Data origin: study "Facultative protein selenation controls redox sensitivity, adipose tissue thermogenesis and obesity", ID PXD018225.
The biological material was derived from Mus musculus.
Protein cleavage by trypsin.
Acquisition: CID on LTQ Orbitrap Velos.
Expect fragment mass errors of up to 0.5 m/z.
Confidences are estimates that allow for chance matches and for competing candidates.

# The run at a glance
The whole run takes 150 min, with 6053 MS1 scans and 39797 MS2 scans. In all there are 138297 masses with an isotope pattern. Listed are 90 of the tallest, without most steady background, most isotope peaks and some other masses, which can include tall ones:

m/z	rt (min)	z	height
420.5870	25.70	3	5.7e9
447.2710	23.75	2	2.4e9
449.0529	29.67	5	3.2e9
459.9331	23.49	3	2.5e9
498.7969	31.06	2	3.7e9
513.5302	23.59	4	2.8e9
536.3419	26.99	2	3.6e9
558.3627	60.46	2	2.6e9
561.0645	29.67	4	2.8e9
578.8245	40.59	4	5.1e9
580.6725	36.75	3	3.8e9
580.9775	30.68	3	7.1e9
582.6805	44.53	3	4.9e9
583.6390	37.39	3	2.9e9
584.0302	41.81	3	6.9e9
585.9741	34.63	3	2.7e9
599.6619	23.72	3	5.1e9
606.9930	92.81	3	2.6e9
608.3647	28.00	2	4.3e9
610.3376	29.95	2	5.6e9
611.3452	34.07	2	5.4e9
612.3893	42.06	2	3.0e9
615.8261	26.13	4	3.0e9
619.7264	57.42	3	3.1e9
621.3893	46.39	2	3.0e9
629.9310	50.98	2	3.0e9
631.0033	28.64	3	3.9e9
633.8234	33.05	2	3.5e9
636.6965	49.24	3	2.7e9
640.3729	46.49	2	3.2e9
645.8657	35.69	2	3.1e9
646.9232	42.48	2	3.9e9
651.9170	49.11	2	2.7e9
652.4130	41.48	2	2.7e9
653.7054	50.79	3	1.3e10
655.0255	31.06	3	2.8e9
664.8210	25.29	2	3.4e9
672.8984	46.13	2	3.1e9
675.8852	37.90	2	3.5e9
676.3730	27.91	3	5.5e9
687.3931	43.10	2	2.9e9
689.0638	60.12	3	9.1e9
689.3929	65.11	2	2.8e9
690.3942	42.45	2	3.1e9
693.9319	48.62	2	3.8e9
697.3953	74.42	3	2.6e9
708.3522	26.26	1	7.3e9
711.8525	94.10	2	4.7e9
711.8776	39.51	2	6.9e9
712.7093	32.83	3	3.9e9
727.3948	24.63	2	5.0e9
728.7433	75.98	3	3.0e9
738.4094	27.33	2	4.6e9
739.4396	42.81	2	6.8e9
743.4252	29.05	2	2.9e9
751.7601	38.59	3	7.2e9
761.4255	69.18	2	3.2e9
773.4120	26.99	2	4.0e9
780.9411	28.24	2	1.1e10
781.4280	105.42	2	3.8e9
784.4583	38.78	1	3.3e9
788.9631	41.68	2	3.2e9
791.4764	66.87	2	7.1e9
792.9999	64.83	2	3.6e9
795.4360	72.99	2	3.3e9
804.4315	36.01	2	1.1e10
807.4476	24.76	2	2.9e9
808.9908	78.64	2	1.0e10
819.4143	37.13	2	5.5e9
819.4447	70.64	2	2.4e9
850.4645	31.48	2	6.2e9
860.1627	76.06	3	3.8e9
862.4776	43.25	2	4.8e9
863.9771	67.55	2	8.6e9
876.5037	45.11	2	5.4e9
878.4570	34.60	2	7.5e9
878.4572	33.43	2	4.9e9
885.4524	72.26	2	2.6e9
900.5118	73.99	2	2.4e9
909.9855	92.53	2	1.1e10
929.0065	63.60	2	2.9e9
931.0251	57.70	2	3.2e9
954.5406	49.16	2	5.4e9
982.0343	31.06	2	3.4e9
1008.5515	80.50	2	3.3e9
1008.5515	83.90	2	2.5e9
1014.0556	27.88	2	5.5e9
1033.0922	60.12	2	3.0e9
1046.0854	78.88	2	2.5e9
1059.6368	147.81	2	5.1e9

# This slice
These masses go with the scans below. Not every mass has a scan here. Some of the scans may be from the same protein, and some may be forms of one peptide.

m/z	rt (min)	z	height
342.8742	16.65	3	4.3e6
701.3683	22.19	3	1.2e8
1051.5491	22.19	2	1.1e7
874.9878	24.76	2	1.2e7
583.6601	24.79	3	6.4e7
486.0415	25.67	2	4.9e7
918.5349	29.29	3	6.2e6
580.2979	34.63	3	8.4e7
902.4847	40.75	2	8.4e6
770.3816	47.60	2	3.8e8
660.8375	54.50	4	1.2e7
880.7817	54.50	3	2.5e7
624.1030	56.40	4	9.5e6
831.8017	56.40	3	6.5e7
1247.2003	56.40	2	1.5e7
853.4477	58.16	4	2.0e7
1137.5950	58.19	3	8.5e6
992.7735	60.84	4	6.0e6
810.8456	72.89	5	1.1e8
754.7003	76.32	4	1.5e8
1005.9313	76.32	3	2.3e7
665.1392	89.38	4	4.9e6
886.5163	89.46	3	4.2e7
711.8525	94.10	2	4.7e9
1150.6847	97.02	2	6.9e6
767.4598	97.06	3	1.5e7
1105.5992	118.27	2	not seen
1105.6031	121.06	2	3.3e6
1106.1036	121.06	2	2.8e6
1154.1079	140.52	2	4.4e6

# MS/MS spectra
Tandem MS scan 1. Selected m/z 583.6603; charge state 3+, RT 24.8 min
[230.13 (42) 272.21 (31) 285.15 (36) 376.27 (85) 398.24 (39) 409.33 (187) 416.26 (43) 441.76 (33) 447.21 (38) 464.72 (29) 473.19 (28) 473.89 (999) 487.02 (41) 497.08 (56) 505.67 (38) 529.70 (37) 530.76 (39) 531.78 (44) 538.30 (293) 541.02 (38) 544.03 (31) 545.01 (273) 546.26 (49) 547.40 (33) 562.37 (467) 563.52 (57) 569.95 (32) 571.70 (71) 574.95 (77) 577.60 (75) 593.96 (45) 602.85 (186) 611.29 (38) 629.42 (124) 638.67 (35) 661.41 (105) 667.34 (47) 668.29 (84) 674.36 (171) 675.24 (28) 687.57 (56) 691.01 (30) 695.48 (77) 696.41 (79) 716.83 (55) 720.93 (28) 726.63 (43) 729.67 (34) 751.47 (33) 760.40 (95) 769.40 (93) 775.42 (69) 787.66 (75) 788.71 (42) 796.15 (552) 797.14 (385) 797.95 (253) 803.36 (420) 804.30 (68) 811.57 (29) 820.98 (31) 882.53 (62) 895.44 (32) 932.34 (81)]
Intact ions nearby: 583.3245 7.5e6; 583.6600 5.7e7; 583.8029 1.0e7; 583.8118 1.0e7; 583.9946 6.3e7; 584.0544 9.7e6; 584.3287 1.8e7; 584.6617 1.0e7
Rank 1: (+229.16)-SVEEEERVWK(+229.16), 99%
Ion assignments: y1 (376.27), y2 (562.37), y3 (661.41), y4^2+ (409.33), y5^2+ (473.89), y6^2+ (538.30), y7^2+ (602.85), y8^2+ (667.34), y9^2+ (716.83), b2 (416.26), b4 (674.36), b5 (803.36), b6 (932.34), b7^2+ (545.01), b2-H2O (398.24), y2 M+1 (563.52), b4 M+1 (675.24), b5 M+1 (804.30)

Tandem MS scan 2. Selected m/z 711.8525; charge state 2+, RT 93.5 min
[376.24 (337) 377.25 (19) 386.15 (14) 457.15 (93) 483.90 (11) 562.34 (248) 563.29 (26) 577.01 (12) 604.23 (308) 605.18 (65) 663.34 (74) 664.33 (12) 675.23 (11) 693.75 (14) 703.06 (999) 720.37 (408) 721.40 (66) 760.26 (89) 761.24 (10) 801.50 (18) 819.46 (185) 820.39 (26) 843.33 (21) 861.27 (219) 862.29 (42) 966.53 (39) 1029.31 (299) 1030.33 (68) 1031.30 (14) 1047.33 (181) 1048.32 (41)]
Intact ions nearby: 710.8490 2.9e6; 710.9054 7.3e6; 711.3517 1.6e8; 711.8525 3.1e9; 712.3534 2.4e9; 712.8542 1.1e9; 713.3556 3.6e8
Rank 1: (+42.01)-C(+125.05)DAFVGTWK(+229.16), 99%
Ion assignments: y1 (376.24), y2 (562.34), y3 (663.34), y4 (720.37), y5 (819.46), y6 (966.53), b3 (457.15), b4 (604.23), b6 (760.26), b7 (861.27), b8 (1047.33), y5-H2O (801.50), b7-H2O (843.33), b8-H2O (1029.31), precursor-H2O^2+ (703.06), y1 M+1 (377.25), y2 M+1 (563.29), b4 M+1 (605.18), y3 M+1 (664.33), y4 M+1 (721.40), b6 M+1 (761.24), y5 M+1 (820.39), b7 M+1 (862.29), b8-H2O M+1 (1030.33), b8 M+1 (1048.32)

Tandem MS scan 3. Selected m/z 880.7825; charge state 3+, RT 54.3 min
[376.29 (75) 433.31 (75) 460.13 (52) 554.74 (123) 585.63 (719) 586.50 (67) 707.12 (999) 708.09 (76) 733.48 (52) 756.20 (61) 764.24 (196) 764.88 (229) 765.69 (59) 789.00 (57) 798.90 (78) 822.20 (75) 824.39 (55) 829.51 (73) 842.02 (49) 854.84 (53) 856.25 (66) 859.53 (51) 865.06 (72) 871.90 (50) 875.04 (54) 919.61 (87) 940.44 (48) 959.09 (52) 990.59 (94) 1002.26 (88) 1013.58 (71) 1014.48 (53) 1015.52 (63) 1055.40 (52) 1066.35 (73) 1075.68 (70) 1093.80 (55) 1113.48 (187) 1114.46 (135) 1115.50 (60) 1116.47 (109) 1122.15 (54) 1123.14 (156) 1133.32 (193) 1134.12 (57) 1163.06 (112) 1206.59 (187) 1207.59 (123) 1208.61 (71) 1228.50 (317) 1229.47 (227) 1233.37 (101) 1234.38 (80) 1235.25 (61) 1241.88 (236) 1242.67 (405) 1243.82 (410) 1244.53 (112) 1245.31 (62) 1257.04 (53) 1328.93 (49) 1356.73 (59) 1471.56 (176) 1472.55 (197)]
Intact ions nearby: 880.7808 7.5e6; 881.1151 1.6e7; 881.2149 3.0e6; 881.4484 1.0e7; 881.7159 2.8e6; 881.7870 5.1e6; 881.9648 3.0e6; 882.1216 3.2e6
Rank 1: (+229.16)-SSSFSSWDDGADSYWK(+229.16)K(+229.16), 99%
Ion assignments: y2 (733.48), y3 (919.61), y5^2+ (585.63), y8^2+ (707.12), y9^2+ (764.88), y10^2+ (822.20), y13^2+ (1002.26), y14^2+ (1075.68), y16^2+ (1163.06), b8 (1113.48), b9 (1228.50), b11 (1356.73), b12 (1471.56), b16^2+ (1133.32), b8 M+1 (1114.46), b9 M+1 (1229.47), b12 M+1 (1472.55)

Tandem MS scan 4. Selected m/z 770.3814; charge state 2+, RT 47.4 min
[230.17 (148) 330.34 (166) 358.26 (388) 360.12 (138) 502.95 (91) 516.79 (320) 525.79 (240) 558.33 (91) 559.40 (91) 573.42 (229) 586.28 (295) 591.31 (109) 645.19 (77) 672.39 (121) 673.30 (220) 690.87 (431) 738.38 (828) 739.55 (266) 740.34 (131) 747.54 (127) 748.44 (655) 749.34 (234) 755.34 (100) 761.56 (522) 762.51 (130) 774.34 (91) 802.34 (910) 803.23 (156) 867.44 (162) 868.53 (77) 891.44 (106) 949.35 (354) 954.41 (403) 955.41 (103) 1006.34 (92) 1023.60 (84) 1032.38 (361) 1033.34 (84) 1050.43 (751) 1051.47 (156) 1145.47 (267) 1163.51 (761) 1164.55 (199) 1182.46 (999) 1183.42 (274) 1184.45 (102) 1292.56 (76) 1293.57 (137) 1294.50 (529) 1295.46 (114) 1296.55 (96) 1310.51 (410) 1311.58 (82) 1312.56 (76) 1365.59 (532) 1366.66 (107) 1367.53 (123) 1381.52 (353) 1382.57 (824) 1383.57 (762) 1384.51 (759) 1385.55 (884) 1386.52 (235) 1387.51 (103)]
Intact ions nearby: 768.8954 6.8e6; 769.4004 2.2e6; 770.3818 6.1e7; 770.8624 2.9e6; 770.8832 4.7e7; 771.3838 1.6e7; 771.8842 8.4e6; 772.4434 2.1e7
Rank 1: (+229.16)-QC(+125.05)SEFTLMAR, 99%
Ion assignments: y5 (591.31), y6 (738.38), y7 (867.44), y8 (954.41), y9 (1182.46), b1 (358.26), b2 (586.28), b3 (673.30), b4 (802.34), b5 (949.35), b6 (1050.43), b7 (1163.51), b8 (1294.50), b9 (1365.59), y3-NH3 (360.12), b6-H2O (1032.38), b7-H2O (1145.47), a1 (330.34), a2 (558.33), a3 (645.19), a4 (774.34), precursor-H2O^2+ (761.56), y6 M+1 (739.55), b4 M+1 (803.23), y7 M+1 (868.53), y8 M+1 (955.41), b6-H2O M+1 (1033.34), b6 M+1 (1051.47), b7 M+1 (1164.55), y9 M+1 (1183.42), b8 M+1 (1295.46), b9 M+1 (1366.66)

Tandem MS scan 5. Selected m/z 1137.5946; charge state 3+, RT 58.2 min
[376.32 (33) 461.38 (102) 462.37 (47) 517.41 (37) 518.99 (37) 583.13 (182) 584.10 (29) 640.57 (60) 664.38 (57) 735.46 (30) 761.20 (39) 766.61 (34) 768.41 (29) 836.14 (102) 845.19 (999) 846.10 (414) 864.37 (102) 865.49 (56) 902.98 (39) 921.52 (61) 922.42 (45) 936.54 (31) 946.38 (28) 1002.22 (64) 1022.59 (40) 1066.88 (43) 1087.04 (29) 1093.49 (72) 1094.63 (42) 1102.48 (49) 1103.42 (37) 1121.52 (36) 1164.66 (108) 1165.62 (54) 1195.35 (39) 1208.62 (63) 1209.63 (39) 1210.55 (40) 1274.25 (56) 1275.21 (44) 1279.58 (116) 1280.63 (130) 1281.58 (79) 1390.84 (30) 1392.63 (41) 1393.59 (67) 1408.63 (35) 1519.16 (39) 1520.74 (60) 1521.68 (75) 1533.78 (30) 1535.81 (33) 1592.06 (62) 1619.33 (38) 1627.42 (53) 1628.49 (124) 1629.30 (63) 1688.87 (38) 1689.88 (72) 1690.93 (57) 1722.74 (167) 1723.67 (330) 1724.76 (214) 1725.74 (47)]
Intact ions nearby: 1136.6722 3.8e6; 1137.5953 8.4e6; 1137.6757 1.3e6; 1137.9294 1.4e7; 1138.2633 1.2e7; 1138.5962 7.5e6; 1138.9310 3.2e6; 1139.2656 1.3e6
Rank 1: (+229.16)-GTEFAESADAALQSDPALQDAGDTSK(+229.16)K(+229.16), 99%
Ion assignments: y1 (376.32), y4 (921.52), y4^2+ (461.38), y5^2+ (518.99), y7 (1164.66), y7^2+ (583.13), y12 (1688.87), y12^2+ (845.19), y19^2+ (1195.35), y21^2+ (1274.25), b3 (517.41), b4 (664.38), b5 (735.46), b6 (864.37), b8 (1022.59), b10 (1208.62), b12 (1392.63), b15 (1722.74), y12-H2O^2+ or a6 (836.14), y8 or b11 (1279.58), b6 M+1 (865.49), y4 M+1 (922.42), y7 M+1 (1165.62), b10 M+1 (1209.63)

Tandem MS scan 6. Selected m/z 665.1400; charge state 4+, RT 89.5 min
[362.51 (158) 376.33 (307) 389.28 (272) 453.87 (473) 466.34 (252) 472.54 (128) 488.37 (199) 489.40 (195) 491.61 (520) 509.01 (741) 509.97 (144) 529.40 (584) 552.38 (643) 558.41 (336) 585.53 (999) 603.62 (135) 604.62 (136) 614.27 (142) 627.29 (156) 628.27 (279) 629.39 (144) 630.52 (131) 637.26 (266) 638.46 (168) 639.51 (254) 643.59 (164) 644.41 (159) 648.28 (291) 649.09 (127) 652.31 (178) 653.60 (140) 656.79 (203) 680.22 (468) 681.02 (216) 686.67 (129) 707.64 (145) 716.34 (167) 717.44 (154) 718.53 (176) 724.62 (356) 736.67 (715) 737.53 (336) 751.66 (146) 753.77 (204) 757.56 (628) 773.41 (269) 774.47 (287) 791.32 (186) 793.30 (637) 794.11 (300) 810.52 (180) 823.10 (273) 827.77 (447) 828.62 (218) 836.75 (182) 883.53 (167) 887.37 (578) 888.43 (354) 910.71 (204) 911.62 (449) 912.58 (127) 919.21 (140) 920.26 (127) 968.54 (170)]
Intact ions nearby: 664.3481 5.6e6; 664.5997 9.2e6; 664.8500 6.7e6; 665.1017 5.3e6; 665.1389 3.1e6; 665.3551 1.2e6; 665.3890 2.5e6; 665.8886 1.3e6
Rank 1: (+229.16)-VAGMAK(+229.16)PNMIISVNGDLVTIR, 99%
Ion assignments: y3 (389.28), y4 (488.37), y6 (716.34), y7 (773.41), y8 (887.37), b6^2+ (509.01), b10^2+ (736.67), b11^2+ (793.30), b12^2+ (836.75), y9-H2O (968.54), y8 M+1 (888.43)

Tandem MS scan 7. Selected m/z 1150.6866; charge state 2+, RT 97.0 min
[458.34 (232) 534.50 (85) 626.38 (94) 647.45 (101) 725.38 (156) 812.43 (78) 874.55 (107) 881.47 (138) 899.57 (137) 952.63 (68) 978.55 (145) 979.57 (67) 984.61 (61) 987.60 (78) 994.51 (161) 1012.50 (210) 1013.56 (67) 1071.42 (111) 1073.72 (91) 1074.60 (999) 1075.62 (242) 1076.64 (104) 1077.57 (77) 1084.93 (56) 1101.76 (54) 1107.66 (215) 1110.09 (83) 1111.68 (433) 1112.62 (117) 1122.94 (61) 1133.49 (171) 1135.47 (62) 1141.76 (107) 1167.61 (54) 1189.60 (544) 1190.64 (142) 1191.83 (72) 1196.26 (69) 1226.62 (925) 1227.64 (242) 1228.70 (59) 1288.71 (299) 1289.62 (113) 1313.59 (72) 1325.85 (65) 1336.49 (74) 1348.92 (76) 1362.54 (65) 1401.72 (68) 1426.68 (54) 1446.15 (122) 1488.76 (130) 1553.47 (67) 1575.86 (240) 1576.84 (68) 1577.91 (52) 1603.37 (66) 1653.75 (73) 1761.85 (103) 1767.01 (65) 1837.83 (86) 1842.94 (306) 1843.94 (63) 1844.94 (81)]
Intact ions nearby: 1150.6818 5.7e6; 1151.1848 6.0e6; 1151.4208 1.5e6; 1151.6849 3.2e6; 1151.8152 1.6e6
Rank 1: (+229.16)-VEPAVSSIVN(+0.98)SIQVLASK(+229.16), 99%
Ion assignments: y4 (647.45), y6 (874.55), y7 (987.60), y8 (1074.60), y9 (1189.60), y10 (1288.71), y11 (1401.72), y12 (1488.76), y13 (1575.86), y16 (1842.94), b2 (458.34), b4 (626.38), b5 (725.38), b6 (812.43), b7 (899.57), b8 (1012.50), b9 (1111.68), b10 (1226.62), b11 (1313.59), b12 (1426.68), b14 (1653.75), b15 (1767.01), b7-H2O (881.47), b8-H2O (994.51), a8 (984.61), precursor-H2O^2+ (1141.76), b8 M+1 (1013.56), y8 M+1 (1075.62), b9 M+1 (1112.62), y9 M+1 (1190.64), b10 M+1 (1227.64), y10 M+1 (1289.62), y13 M+1 (1576.84), y16 M+1 (1843.94)

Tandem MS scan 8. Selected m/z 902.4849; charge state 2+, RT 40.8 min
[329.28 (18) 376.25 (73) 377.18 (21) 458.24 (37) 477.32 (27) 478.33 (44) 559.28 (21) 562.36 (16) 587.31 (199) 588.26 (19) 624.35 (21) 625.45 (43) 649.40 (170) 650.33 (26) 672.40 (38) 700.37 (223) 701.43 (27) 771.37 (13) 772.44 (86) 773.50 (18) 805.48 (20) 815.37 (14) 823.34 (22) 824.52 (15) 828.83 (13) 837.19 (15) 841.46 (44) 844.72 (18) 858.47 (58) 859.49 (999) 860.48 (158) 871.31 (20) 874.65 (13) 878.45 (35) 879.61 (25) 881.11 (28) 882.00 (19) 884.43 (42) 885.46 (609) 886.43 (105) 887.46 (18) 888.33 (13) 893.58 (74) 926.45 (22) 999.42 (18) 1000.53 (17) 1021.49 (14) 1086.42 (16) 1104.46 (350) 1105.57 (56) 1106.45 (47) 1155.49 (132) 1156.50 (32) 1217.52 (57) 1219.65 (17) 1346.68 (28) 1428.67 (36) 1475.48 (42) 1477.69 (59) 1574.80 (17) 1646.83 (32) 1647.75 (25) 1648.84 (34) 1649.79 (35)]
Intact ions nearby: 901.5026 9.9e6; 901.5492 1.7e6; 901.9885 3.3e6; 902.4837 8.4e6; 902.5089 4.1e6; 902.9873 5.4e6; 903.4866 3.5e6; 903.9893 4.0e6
Rank 1: (+229.16)-VEEIPENDSWK(+229.16), 99%
Ion assignments: y1 (376.25), y2 (562.36), y3 (649.40), y5 (878.45), y7 (1104.46), y8 (1217.52), y9 (1346.68), b2 (458.24), b3 (587.31), b4 (700.37), b6 (926.45), b8 (1155.49), b10 (1428.67), a3 (559.28), a4 (672.40), precursor-H2O^2+ (893.58), y1 M+1 (377.18), b3 M+1 (588.26), y3 M+1 (650.33), b4 M+1 (701.43), y7 M+1 (1105.57), b8 M+1 (1156.50)

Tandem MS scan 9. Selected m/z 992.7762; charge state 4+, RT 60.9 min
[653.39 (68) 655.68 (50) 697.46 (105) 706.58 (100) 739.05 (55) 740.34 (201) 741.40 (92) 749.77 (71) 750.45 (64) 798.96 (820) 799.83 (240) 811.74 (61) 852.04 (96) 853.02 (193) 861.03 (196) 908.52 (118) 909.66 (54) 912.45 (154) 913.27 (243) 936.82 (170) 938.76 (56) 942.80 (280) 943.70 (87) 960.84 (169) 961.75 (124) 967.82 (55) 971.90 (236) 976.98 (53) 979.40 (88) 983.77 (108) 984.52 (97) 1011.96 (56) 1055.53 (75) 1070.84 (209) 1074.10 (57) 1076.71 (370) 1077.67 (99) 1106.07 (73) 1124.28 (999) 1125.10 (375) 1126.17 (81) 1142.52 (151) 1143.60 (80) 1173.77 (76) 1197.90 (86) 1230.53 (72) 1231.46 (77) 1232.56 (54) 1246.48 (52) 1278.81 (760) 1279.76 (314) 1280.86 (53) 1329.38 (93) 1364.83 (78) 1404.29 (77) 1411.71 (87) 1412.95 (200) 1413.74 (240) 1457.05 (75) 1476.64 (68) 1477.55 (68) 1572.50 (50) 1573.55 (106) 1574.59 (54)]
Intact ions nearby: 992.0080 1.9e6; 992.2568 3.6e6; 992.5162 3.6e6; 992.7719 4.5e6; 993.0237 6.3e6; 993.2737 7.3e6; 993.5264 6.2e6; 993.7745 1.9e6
Rank 1: (+229.16)-GPPTASPAM(+15.99)SPATPLVPGATSK(+229.16)PGPAPYAMPEYQR isolated at M+1, 85%
Ion assignments: y13 (1476.64), y13^2+ (739.05), y19^2+ (1124.28), y20^2+ (1173.77), y22^2+ (1278.81), y22^3+ (853.02), y23^2+ (1329.38), y24^2+ (1364.83), y25^2+ (1413.74), y25^3+ (942.80), y26^2+ (1457.05), y29^3+ (1076.71), b5 (653.39), b6 (740.34), b8 (908.52), b9 (1055.53), b10 (1142.52), b13 (1411.71), b16^2+ (861.03), b22^2+ (1246.48), y25-H2O^2+ (1404.29), b6 M+1 (741.40), b10 M+1 (1143.60), y13 M+1 (1477.55)

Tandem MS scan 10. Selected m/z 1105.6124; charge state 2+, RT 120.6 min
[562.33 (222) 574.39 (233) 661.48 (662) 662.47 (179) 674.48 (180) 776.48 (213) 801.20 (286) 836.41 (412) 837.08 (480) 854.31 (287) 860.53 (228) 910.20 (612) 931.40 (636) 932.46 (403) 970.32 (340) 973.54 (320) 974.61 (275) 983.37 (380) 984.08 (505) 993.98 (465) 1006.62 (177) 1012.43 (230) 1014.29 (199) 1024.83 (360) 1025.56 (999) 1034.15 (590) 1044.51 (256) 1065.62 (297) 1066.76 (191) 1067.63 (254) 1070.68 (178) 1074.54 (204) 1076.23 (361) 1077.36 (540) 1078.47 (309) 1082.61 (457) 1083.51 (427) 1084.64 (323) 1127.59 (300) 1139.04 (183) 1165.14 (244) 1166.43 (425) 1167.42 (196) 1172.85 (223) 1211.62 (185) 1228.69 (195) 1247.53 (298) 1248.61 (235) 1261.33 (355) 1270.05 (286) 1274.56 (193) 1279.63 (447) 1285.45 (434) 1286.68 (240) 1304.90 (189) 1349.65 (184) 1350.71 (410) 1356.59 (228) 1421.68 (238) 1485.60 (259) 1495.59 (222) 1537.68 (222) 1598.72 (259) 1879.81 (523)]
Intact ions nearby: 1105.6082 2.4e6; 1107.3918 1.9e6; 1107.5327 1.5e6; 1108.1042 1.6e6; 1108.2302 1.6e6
Rank 1: (+229.16)-EALMEEYAIAAQVWK(+229.16), 90%
Ion assignments: y2 (562.33), y3 (661.48), y5 (860.53), y6 (931.40), y7 (1044.51), b4 (674.48), b8 (1166.43), b9 (1279.63), b10 (1350.71), b11 (1421.68), y3 M+1 (662.47), b8 M+1 (1167.42)

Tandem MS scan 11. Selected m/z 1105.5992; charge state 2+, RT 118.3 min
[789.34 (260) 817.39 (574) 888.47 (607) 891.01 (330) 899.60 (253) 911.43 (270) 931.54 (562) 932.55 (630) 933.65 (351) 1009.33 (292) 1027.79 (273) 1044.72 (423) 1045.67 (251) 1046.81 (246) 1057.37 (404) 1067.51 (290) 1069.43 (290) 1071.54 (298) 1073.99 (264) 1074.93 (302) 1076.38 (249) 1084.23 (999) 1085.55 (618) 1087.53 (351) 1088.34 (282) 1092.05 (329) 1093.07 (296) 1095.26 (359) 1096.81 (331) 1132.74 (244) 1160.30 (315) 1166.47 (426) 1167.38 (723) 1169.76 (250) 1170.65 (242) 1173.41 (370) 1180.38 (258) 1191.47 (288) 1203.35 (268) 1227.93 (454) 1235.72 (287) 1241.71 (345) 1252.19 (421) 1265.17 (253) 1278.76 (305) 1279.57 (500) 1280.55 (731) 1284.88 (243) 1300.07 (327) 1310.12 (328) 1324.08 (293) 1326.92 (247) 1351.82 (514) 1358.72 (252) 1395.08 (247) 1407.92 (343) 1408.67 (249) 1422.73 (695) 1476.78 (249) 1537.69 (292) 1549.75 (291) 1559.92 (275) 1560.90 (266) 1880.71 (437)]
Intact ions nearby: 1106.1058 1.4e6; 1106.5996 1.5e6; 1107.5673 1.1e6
Same precursor as scan 10, but 2 min earlier. Shared peaks include scan 10's b8, b9, y6 and y7.
Rank 1: (+229.16)-EALMEEYAIAAQVWK(+229.16), 90%
Ion assignments: y4 (789.34), y6 (931.54), y7 (1044.72), y9 (1278.76), y10 (1407.92), y13^2+ (891.01), b6 (932.55), b8 (1166.47), b9 (1279.57), b12 (1549.75), a7 (1067.51), precursor-H2O^2+ (1096.81), b6 M+1 (933.65), y7 M+1 (1045.67)

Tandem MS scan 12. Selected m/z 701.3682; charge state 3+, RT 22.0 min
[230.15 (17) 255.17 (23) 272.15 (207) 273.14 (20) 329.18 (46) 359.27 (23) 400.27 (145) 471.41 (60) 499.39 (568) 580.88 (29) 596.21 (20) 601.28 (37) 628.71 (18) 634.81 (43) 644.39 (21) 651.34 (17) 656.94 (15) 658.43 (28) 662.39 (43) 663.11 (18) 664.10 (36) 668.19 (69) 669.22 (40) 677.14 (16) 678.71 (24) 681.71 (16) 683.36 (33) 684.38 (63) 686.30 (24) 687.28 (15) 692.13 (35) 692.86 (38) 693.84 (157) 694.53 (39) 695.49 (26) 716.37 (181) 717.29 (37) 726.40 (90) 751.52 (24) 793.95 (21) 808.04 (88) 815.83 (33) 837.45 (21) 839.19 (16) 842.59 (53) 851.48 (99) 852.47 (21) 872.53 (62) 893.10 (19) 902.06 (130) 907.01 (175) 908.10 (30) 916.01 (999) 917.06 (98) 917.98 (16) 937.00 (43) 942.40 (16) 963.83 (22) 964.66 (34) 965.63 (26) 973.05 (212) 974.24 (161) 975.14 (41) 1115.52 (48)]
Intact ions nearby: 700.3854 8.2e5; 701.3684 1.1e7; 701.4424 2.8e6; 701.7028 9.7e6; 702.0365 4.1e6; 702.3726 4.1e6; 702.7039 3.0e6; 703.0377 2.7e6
Rank 1: (+229.16)-ELEDSK(+229.16)YQYSEPR, 99%
Ion assignments: y2 (272.15), y7 (942.40), y9^2+ (693.84), y10^2+ (751.52), y11^2+ (815.83), y12^2+ (872.53), b1 (359.27), b3 (601.28), b4 (716.37), b6^2+ (580.88), b7^2+ (662.39), b8^2+ (726.40), b9^2+ (808.04), b10^2+ (851.48), b11^2+ (916.01), b12^2+ (964.66), y2-NH3 (255.17), b11-H2O^2+ (907.01), b4 M+1 (717.29)

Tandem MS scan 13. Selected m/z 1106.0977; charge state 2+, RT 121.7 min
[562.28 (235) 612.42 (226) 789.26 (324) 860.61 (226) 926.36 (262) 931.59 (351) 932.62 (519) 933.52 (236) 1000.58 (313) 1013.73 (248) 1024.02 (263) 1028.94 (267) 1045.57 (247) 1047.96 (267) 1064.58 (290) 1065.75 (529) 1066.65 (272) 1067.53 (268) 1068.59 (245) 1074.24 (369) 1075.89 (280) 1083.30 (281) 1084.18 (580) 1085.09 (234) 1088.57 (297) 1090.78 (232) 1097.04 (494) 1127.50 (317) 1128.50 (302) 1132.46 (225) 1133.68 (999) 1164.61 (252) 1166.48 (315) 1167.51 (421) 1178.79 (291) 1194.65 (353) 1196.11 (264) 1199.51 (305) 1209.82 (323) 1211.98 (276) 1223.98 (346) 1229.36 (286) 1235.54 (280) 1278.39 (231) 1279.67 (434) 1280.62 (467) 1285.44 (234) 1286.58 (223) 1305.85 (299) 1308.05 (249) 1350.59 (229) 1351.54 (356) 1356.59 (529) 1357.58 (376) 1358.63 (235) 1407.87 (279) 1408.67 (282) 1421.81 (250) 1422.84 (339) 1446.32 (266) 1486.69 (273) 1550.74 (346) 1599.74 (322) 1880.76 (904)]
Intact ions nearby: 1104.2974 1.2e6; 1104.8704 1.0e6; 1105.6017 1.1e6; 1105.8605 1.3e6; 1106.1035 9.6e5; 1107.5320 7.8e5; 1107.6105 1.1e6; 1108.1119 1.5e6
Rank 1: no reliable match

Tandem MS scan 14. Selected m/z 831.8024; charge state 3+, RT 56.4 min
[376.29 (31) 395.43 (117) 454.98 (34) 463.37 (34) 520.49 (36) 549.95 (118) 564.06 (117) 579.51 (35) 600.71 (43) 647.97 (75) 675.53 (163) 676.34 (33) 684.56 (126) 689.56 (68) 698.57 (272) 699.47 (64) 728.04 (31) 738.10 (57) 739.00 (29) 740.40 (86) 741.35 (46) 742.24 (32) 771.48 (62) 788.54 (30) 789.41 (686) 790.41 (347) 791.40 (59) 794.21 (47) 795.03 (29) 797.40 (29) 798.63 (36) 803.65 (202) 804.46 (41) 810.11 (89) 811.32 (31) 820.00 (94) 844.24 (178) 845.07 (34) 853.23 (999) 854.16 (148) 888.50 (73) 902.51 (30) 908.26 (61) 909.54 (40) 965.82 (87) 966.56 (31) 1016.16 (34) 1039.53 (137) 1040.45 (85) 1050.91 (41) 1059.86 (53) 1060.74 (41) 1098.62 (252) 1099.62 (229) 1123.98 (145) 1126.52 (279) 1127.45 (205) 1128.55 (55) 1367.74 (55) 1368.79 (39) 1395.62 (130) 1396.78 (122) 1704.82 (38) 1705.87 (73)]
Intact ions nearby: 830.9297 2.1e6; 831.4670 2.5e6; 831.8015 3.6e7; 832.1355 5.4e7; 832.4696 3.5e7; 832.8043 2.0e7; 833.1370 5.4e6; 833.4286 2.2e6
Rank 1: (+229.16)-GPPTASPAMSPATPLVPGATSK(+229.16), 99%
Ion assignments: y1 (376.29), y6 (789.41), y6^2+ (395.43), y7 (888.50), y9 (1098.62), y9^2+ (549.95), y12 (1367.74), y12^2+ (684.56), y13^2+ (728.04), b6 (740.40), b9 (1039.53), b10 (1126.52), b12^2+ (647.97), b13 (1395.62), b13^2+ (698.57), b15^2+ (803.65), b16 (1704.82), b16^2+ (853.23), b19^2+ (965.82), b20^2+ (1016.16), y6-H2O (771.48), y12-H2O^2+ (675.53), y15-H2O^2+ (820.00), b6 M+1 (741.35), y6 M+1 (790.41), b9 M+1 (1040.45), b10 M+1 (1127.45), y12 M+1 (1368.79), b13 M+1 (1396.78)

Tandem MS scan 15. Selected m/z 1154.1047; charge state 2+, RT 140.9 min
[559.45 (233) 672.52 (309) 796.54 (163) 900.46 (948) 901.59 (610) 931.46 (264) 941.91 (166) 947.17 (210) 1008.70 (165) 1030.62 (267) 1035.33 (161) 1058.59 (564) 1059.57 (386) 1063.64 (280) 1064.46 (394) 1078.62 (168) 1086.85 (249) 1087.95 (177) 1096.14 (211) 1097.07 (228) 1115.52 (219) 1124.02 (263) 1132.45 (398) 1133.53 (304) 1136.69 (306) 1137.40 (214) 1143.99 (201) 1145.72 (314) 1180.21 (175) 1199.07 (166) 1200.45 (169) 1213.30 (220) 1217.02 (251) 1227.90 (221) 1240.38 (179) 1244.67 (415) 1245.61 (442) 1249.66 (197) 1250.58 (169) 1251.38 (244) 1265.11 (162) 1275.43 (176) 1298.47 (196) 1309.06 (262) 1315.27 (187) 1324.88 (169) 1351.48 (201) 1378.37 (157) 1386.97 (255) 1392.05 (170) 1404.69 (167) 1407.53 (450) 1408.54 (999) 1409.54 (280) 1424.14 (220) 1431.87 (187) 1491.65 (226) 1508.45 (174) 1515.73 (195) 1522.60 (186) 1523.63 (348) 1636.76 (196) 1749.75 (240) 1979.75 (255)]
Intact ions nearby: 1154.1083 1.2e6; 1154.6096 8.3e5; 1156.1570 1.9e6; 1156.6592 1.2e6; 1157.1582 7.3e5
Rank 1: (+229.16)-VTEILDYWGANSGPLTWR, 90%
Ion assignments: y10 (1058.59), y11 (1244.67), y12 (1407.53), y13 (1522.60), b3 (559.45), b6 (900.46), b7 (1063.64), b8 (1249.66), b11 (1491.65), y5 or b4 (672.52), b6 M+1 (901.59), y10 M+1 (1059.57), b8 M+1 (1250.58)

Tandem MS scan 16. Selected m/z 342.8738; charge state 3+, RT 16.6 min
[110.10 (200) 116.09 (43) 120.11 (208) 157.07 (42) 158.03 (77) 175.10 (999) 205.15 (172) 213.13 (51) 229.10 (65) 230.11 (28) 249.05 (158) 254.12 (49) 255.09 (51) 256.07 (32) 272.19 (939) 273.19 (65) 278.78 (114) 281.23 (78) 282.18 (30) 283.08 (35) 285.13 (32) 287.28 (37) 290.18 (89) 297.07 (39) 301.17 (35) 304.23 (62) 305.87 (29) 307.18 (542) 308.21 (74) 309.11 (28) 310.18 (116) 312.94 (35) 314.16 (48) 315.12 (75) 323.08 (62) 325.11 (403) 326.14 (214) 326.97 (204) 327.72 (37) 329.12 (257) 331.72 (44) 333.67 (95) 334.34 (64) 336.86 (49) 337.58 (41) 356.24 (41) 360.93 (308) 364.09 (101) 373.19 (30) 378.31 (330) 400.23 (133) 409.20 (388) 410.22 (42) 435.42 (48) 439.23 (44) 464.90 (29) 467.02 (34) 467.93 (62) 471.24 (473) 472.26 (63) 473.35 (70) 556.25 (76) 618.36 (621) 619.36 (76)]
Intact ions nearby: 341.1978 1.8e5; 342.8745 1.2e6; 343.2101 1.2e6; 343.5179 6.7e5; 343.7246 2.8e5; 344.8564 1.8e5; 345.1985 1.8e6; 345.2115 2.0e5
Rank 1: (+229.16)-AVAFHPR, 99%
Ion assignments: y1 (175.10), y2 (272.19), y3 (409.20), y3^2+ (205.15), y4 (556.25), y4^2+ (278.78), y5^2+ (314.16), y6^2+ (364.09), b1 (301.17), b2 (400.23), b3 (471.24), b4 (618.36), b4^2+ (310.18), b5^2+ (378.31), y1-H2O (157.07), y2-H2O (254.12), Imm-H (110.10), Imm-F (120.11), y3 M+1 (410.22), b3 M+1 (472.26), b4 M+1 (619.36)

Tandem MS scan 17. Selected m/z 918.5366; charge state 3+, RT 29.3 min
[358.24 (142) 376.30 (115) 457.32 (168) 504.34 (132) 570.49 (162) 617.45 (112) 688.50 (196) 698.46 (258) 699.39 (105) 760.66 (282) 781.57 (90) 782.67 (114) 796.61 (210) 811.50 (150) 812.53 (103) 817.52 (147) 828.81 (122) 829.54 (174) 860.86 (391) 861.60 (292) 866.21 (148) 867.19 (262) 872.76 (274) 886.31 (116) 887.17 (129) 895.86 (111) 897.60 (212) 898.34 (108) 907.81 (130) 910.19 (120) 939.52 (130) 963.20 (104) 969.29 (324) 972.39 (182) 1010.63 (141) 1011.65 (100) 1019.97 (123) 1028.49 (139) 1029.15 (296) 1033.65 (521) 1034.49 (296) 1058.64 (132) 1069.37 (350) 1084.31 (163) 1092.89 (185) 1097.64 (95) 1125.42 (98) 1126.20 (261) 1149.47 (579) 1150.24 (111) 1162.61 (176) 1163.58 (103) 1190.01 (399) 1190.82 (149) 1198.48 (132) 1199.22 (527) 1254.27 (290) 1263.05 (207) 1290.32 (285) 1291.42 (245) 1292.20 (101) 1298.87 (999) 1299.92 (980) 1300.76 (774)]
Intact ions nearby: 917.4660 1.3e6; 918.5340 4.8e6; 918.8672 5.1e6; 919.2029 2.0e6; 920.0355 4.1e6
Rank 1: (+229.16)-QVLQLQASHK(+229.16)ESEEALQK(+229.16), 99%
Ion assignments: y1 (376.30), y2 (504.34), y3 (617.45), y4 (688.50), y5 (817.52), y7 (1033.65), y8 (1162.61), y9^2+ (760.66), y11^2+ (872.76), y13^2+ (972.39), y14^2+ (1028.49), y15^2+ (1092.89), y16^2+ (1149.47), b1 (358.24), b2 (457.32), b3 (570.49), b4 (698.46), b5 (811.50), b6 (939.52), b7 (1010.63), b8 (1097.64), b10^2+ (796.61), b11^2+ (860.86), b13^2+ (969.29), b15^2+ (1069.37), b17^2+ (1190.01), b4 M+1 (699.39), b7 M+1 (1011.65), y7 M+1 (1034.49), y8 M+1 (1163.58)

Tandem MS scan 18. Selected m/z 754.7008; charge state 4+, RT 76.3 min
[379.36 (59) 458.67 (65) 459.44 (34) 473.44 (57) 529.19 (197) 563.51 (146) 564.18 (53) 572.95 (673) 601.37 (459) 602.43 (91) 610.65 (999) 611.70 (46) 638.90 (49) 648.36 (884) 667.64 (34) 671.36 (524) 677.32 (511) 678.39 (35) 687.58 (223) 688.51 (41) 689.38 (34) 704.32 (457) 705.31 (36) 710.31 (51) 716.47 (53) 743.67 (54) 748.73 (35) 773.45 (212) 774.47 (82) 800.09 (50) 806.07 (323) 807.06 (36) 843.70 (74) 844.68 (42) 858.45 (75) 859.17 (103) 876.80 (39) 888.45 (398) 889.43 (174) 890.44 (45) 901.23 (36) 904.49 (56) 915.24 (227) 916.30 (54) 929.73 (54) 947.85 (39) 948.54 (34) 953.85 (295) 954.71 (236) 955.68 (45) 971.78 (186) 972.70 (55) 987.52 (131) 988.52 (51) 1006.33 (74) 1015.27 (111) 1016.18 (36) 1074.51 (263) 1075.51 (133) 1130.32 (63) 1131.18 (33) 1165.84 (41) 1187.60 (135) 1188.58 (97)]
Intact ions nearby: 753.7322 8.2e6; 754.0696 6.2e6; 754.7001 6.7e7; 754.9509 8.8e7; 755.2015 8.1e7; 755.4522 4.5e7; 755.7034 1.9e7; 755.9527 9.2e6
Rank 1: (+229.16)-K(+229.16)VAGMAK(+229.16)PNMIISVN(+0.98)GDLVTIR, 95%
Ion assignments: y5 (601.37), y7 (773.45), y8 (888.45), y9 (987.52), y10 (1074.51), y11 (1187.60), y19^2+ (1130.32), y20^2+ (1165.84), b3^2+ (379.36), b7^2+ (687.58), b10^2+ (858.45), b11^2+ (915.24), b11^3+ (610.65), b12^2+ (971.78), b12^3+ (648.36), b13^2+ (1015.27), b13^3+ (677.32), b17^3+ (806.07), y5 M+1 (602.43), y7 M+1 (774.47), y8 M+1 (889.43), y9 M+1 (988.52), y10 M+1 (1075.51), y11 M+1 (1188.58)

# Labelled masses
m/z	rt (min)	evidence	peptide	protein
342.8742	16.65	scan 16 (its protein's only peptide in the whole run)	(+229.16)-AVAFHPR	Bop1 (rests on one peptide)
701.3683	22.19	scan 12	(+229.16)-ELEDSK(+229.16)YQYSEPR	Ampd3
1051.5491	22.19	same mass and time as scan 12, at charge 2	(+229.16)-ELEDSK(+229.16)YQYSEPR	Ampd3
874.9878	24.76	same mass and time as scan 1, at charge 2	(+229.16)-SVEEEERVWK(+229.16)	Rrbp1
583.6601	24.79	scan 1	(+229.16)-SVEEEERVWK(+229.16)	Rrbp1
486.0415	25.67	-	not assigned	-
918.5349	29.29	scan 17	(+229.16)-QVLQLQASHK(+229.16)ESEEALQK(+229.16)	Rrbp1
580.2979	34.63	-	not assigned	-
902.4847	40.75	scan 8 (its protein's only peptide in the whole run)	(+229.16)-VEEIPENDSWK(+229.16)	Fut11 (rests on one peptide)
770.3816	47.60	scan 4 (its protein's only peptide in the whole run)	(+229.16)-QC(+125.05)SEFTLMAR	Stx5 (rests on one peptide)
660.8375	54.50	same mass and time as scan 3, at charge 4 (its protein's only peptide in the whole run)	(+229.16)-SSSFSSWDDGADSYWK(+229.16)K(+229.16)	Arfgap3 (rests on one peptide)
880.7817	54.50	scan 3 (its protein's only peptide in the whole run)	(+229.16)-SSSFSSWDDGADSYWK(+229.16)K(+229.16)	Arfgap3 (rests on one peptide)
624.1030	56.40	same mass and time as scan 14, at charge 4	(+229.16)-GPPTASPAMSPATPLVPGATSK(+229.16)	Ampd3
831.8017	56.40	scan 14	(+229.16)-GPPTASPAMSPATPLVPGATSK(+229.16)	Ampd3
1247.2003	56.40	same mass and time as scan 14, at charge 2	(+229.16)-GPPTASPAMSPATPLVPGATSK(+229.16)	Ampd3
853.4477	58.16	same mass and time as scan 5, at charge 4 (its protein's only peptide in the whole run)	(+229.16)-GTEFAESADAALQSDPALQDAGDTSK(+229.16)K(+229.16)	Gypc (rests on one peptide)
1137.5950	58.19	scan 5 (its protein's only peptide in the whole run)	(+229.16)-GTEFAESADAALQSDPALQDAGDTSK(+229.16)K(+229.16)	Gypc (rests on one peptide)
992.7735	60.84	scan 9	(+229.16)-GPPTASPAM(+15.99)SPATPLVPGATSK(+229.16)PGPAPYAMPEYQR isolated at M+1	Ampd3
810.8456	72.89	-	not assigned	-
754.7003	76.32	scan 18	(+229.16)-K(+229.16)VAGMAK(+229.16)PNMIISVN(+0.98)GDLVTIR	Fabp4
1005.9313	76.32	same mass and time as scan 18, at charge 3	(+229.16)-K(+229.16)VAGMAK(+229.16)PNMIISVN(+0.98)GDLVTIR	Fabp4
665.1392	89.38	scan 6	(+229.16)-VAGMAK(+229.16)PNMIISVNGDLVTIR	Fabp4
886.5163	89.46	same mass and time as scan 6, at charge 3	(+229.16)-VAGMAK(+229.16)PNMIISVNGDLVTIR	Fabp4
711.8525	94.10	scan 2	(+42.01)-C(+125.05)DAFVGTWK(+229.16)	Fabp4
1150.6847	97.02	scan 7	(+229.16)-VEPAVSSIVN(+0.98)SIQVLASK(+229.16)	Rrbp1
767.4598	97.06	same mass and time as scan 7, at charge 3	(+229.16)-VEPAVSSIVN(+0.98)SIQVLASK(+229.16)	Rrbp1
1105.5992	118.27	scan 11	(+229.16)-EALMEEYAIAAQVWK(+229.16)	Ampd3
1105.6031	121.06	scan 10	(+229.16)-EALMEEYAIAAQVWK(+229.16)	Ampd3
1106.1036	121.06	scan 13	not assigned	-
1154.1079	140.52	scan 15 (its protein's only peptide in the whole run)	(+229.16)-VTEILDYWGANSGPLTWR	Cog4 (rests on one peptide)

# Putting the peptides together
- Scans 1, 7 and 17: 3 peptides of Ribosome-binding protein 1 (Rrbp1, Q99PL5). These scans cover residues 149-166, 1068-1085 and 1347-1356 of its 1605 residues.
- Scans 2, 6 and 18: 3 peptides of Fatty acid-binding protein, adipocyte (Fabp4, P04117). These scans cover residues 2-10 and 32-53 of its 132 residues.
- Scans 9, 10, 11, 12 and 14: 4 peptides of AMP deaminase 3 (Ampd3, O08739). These scans cover residues 98-132, 426-438 and 672-686 of its 766 residues.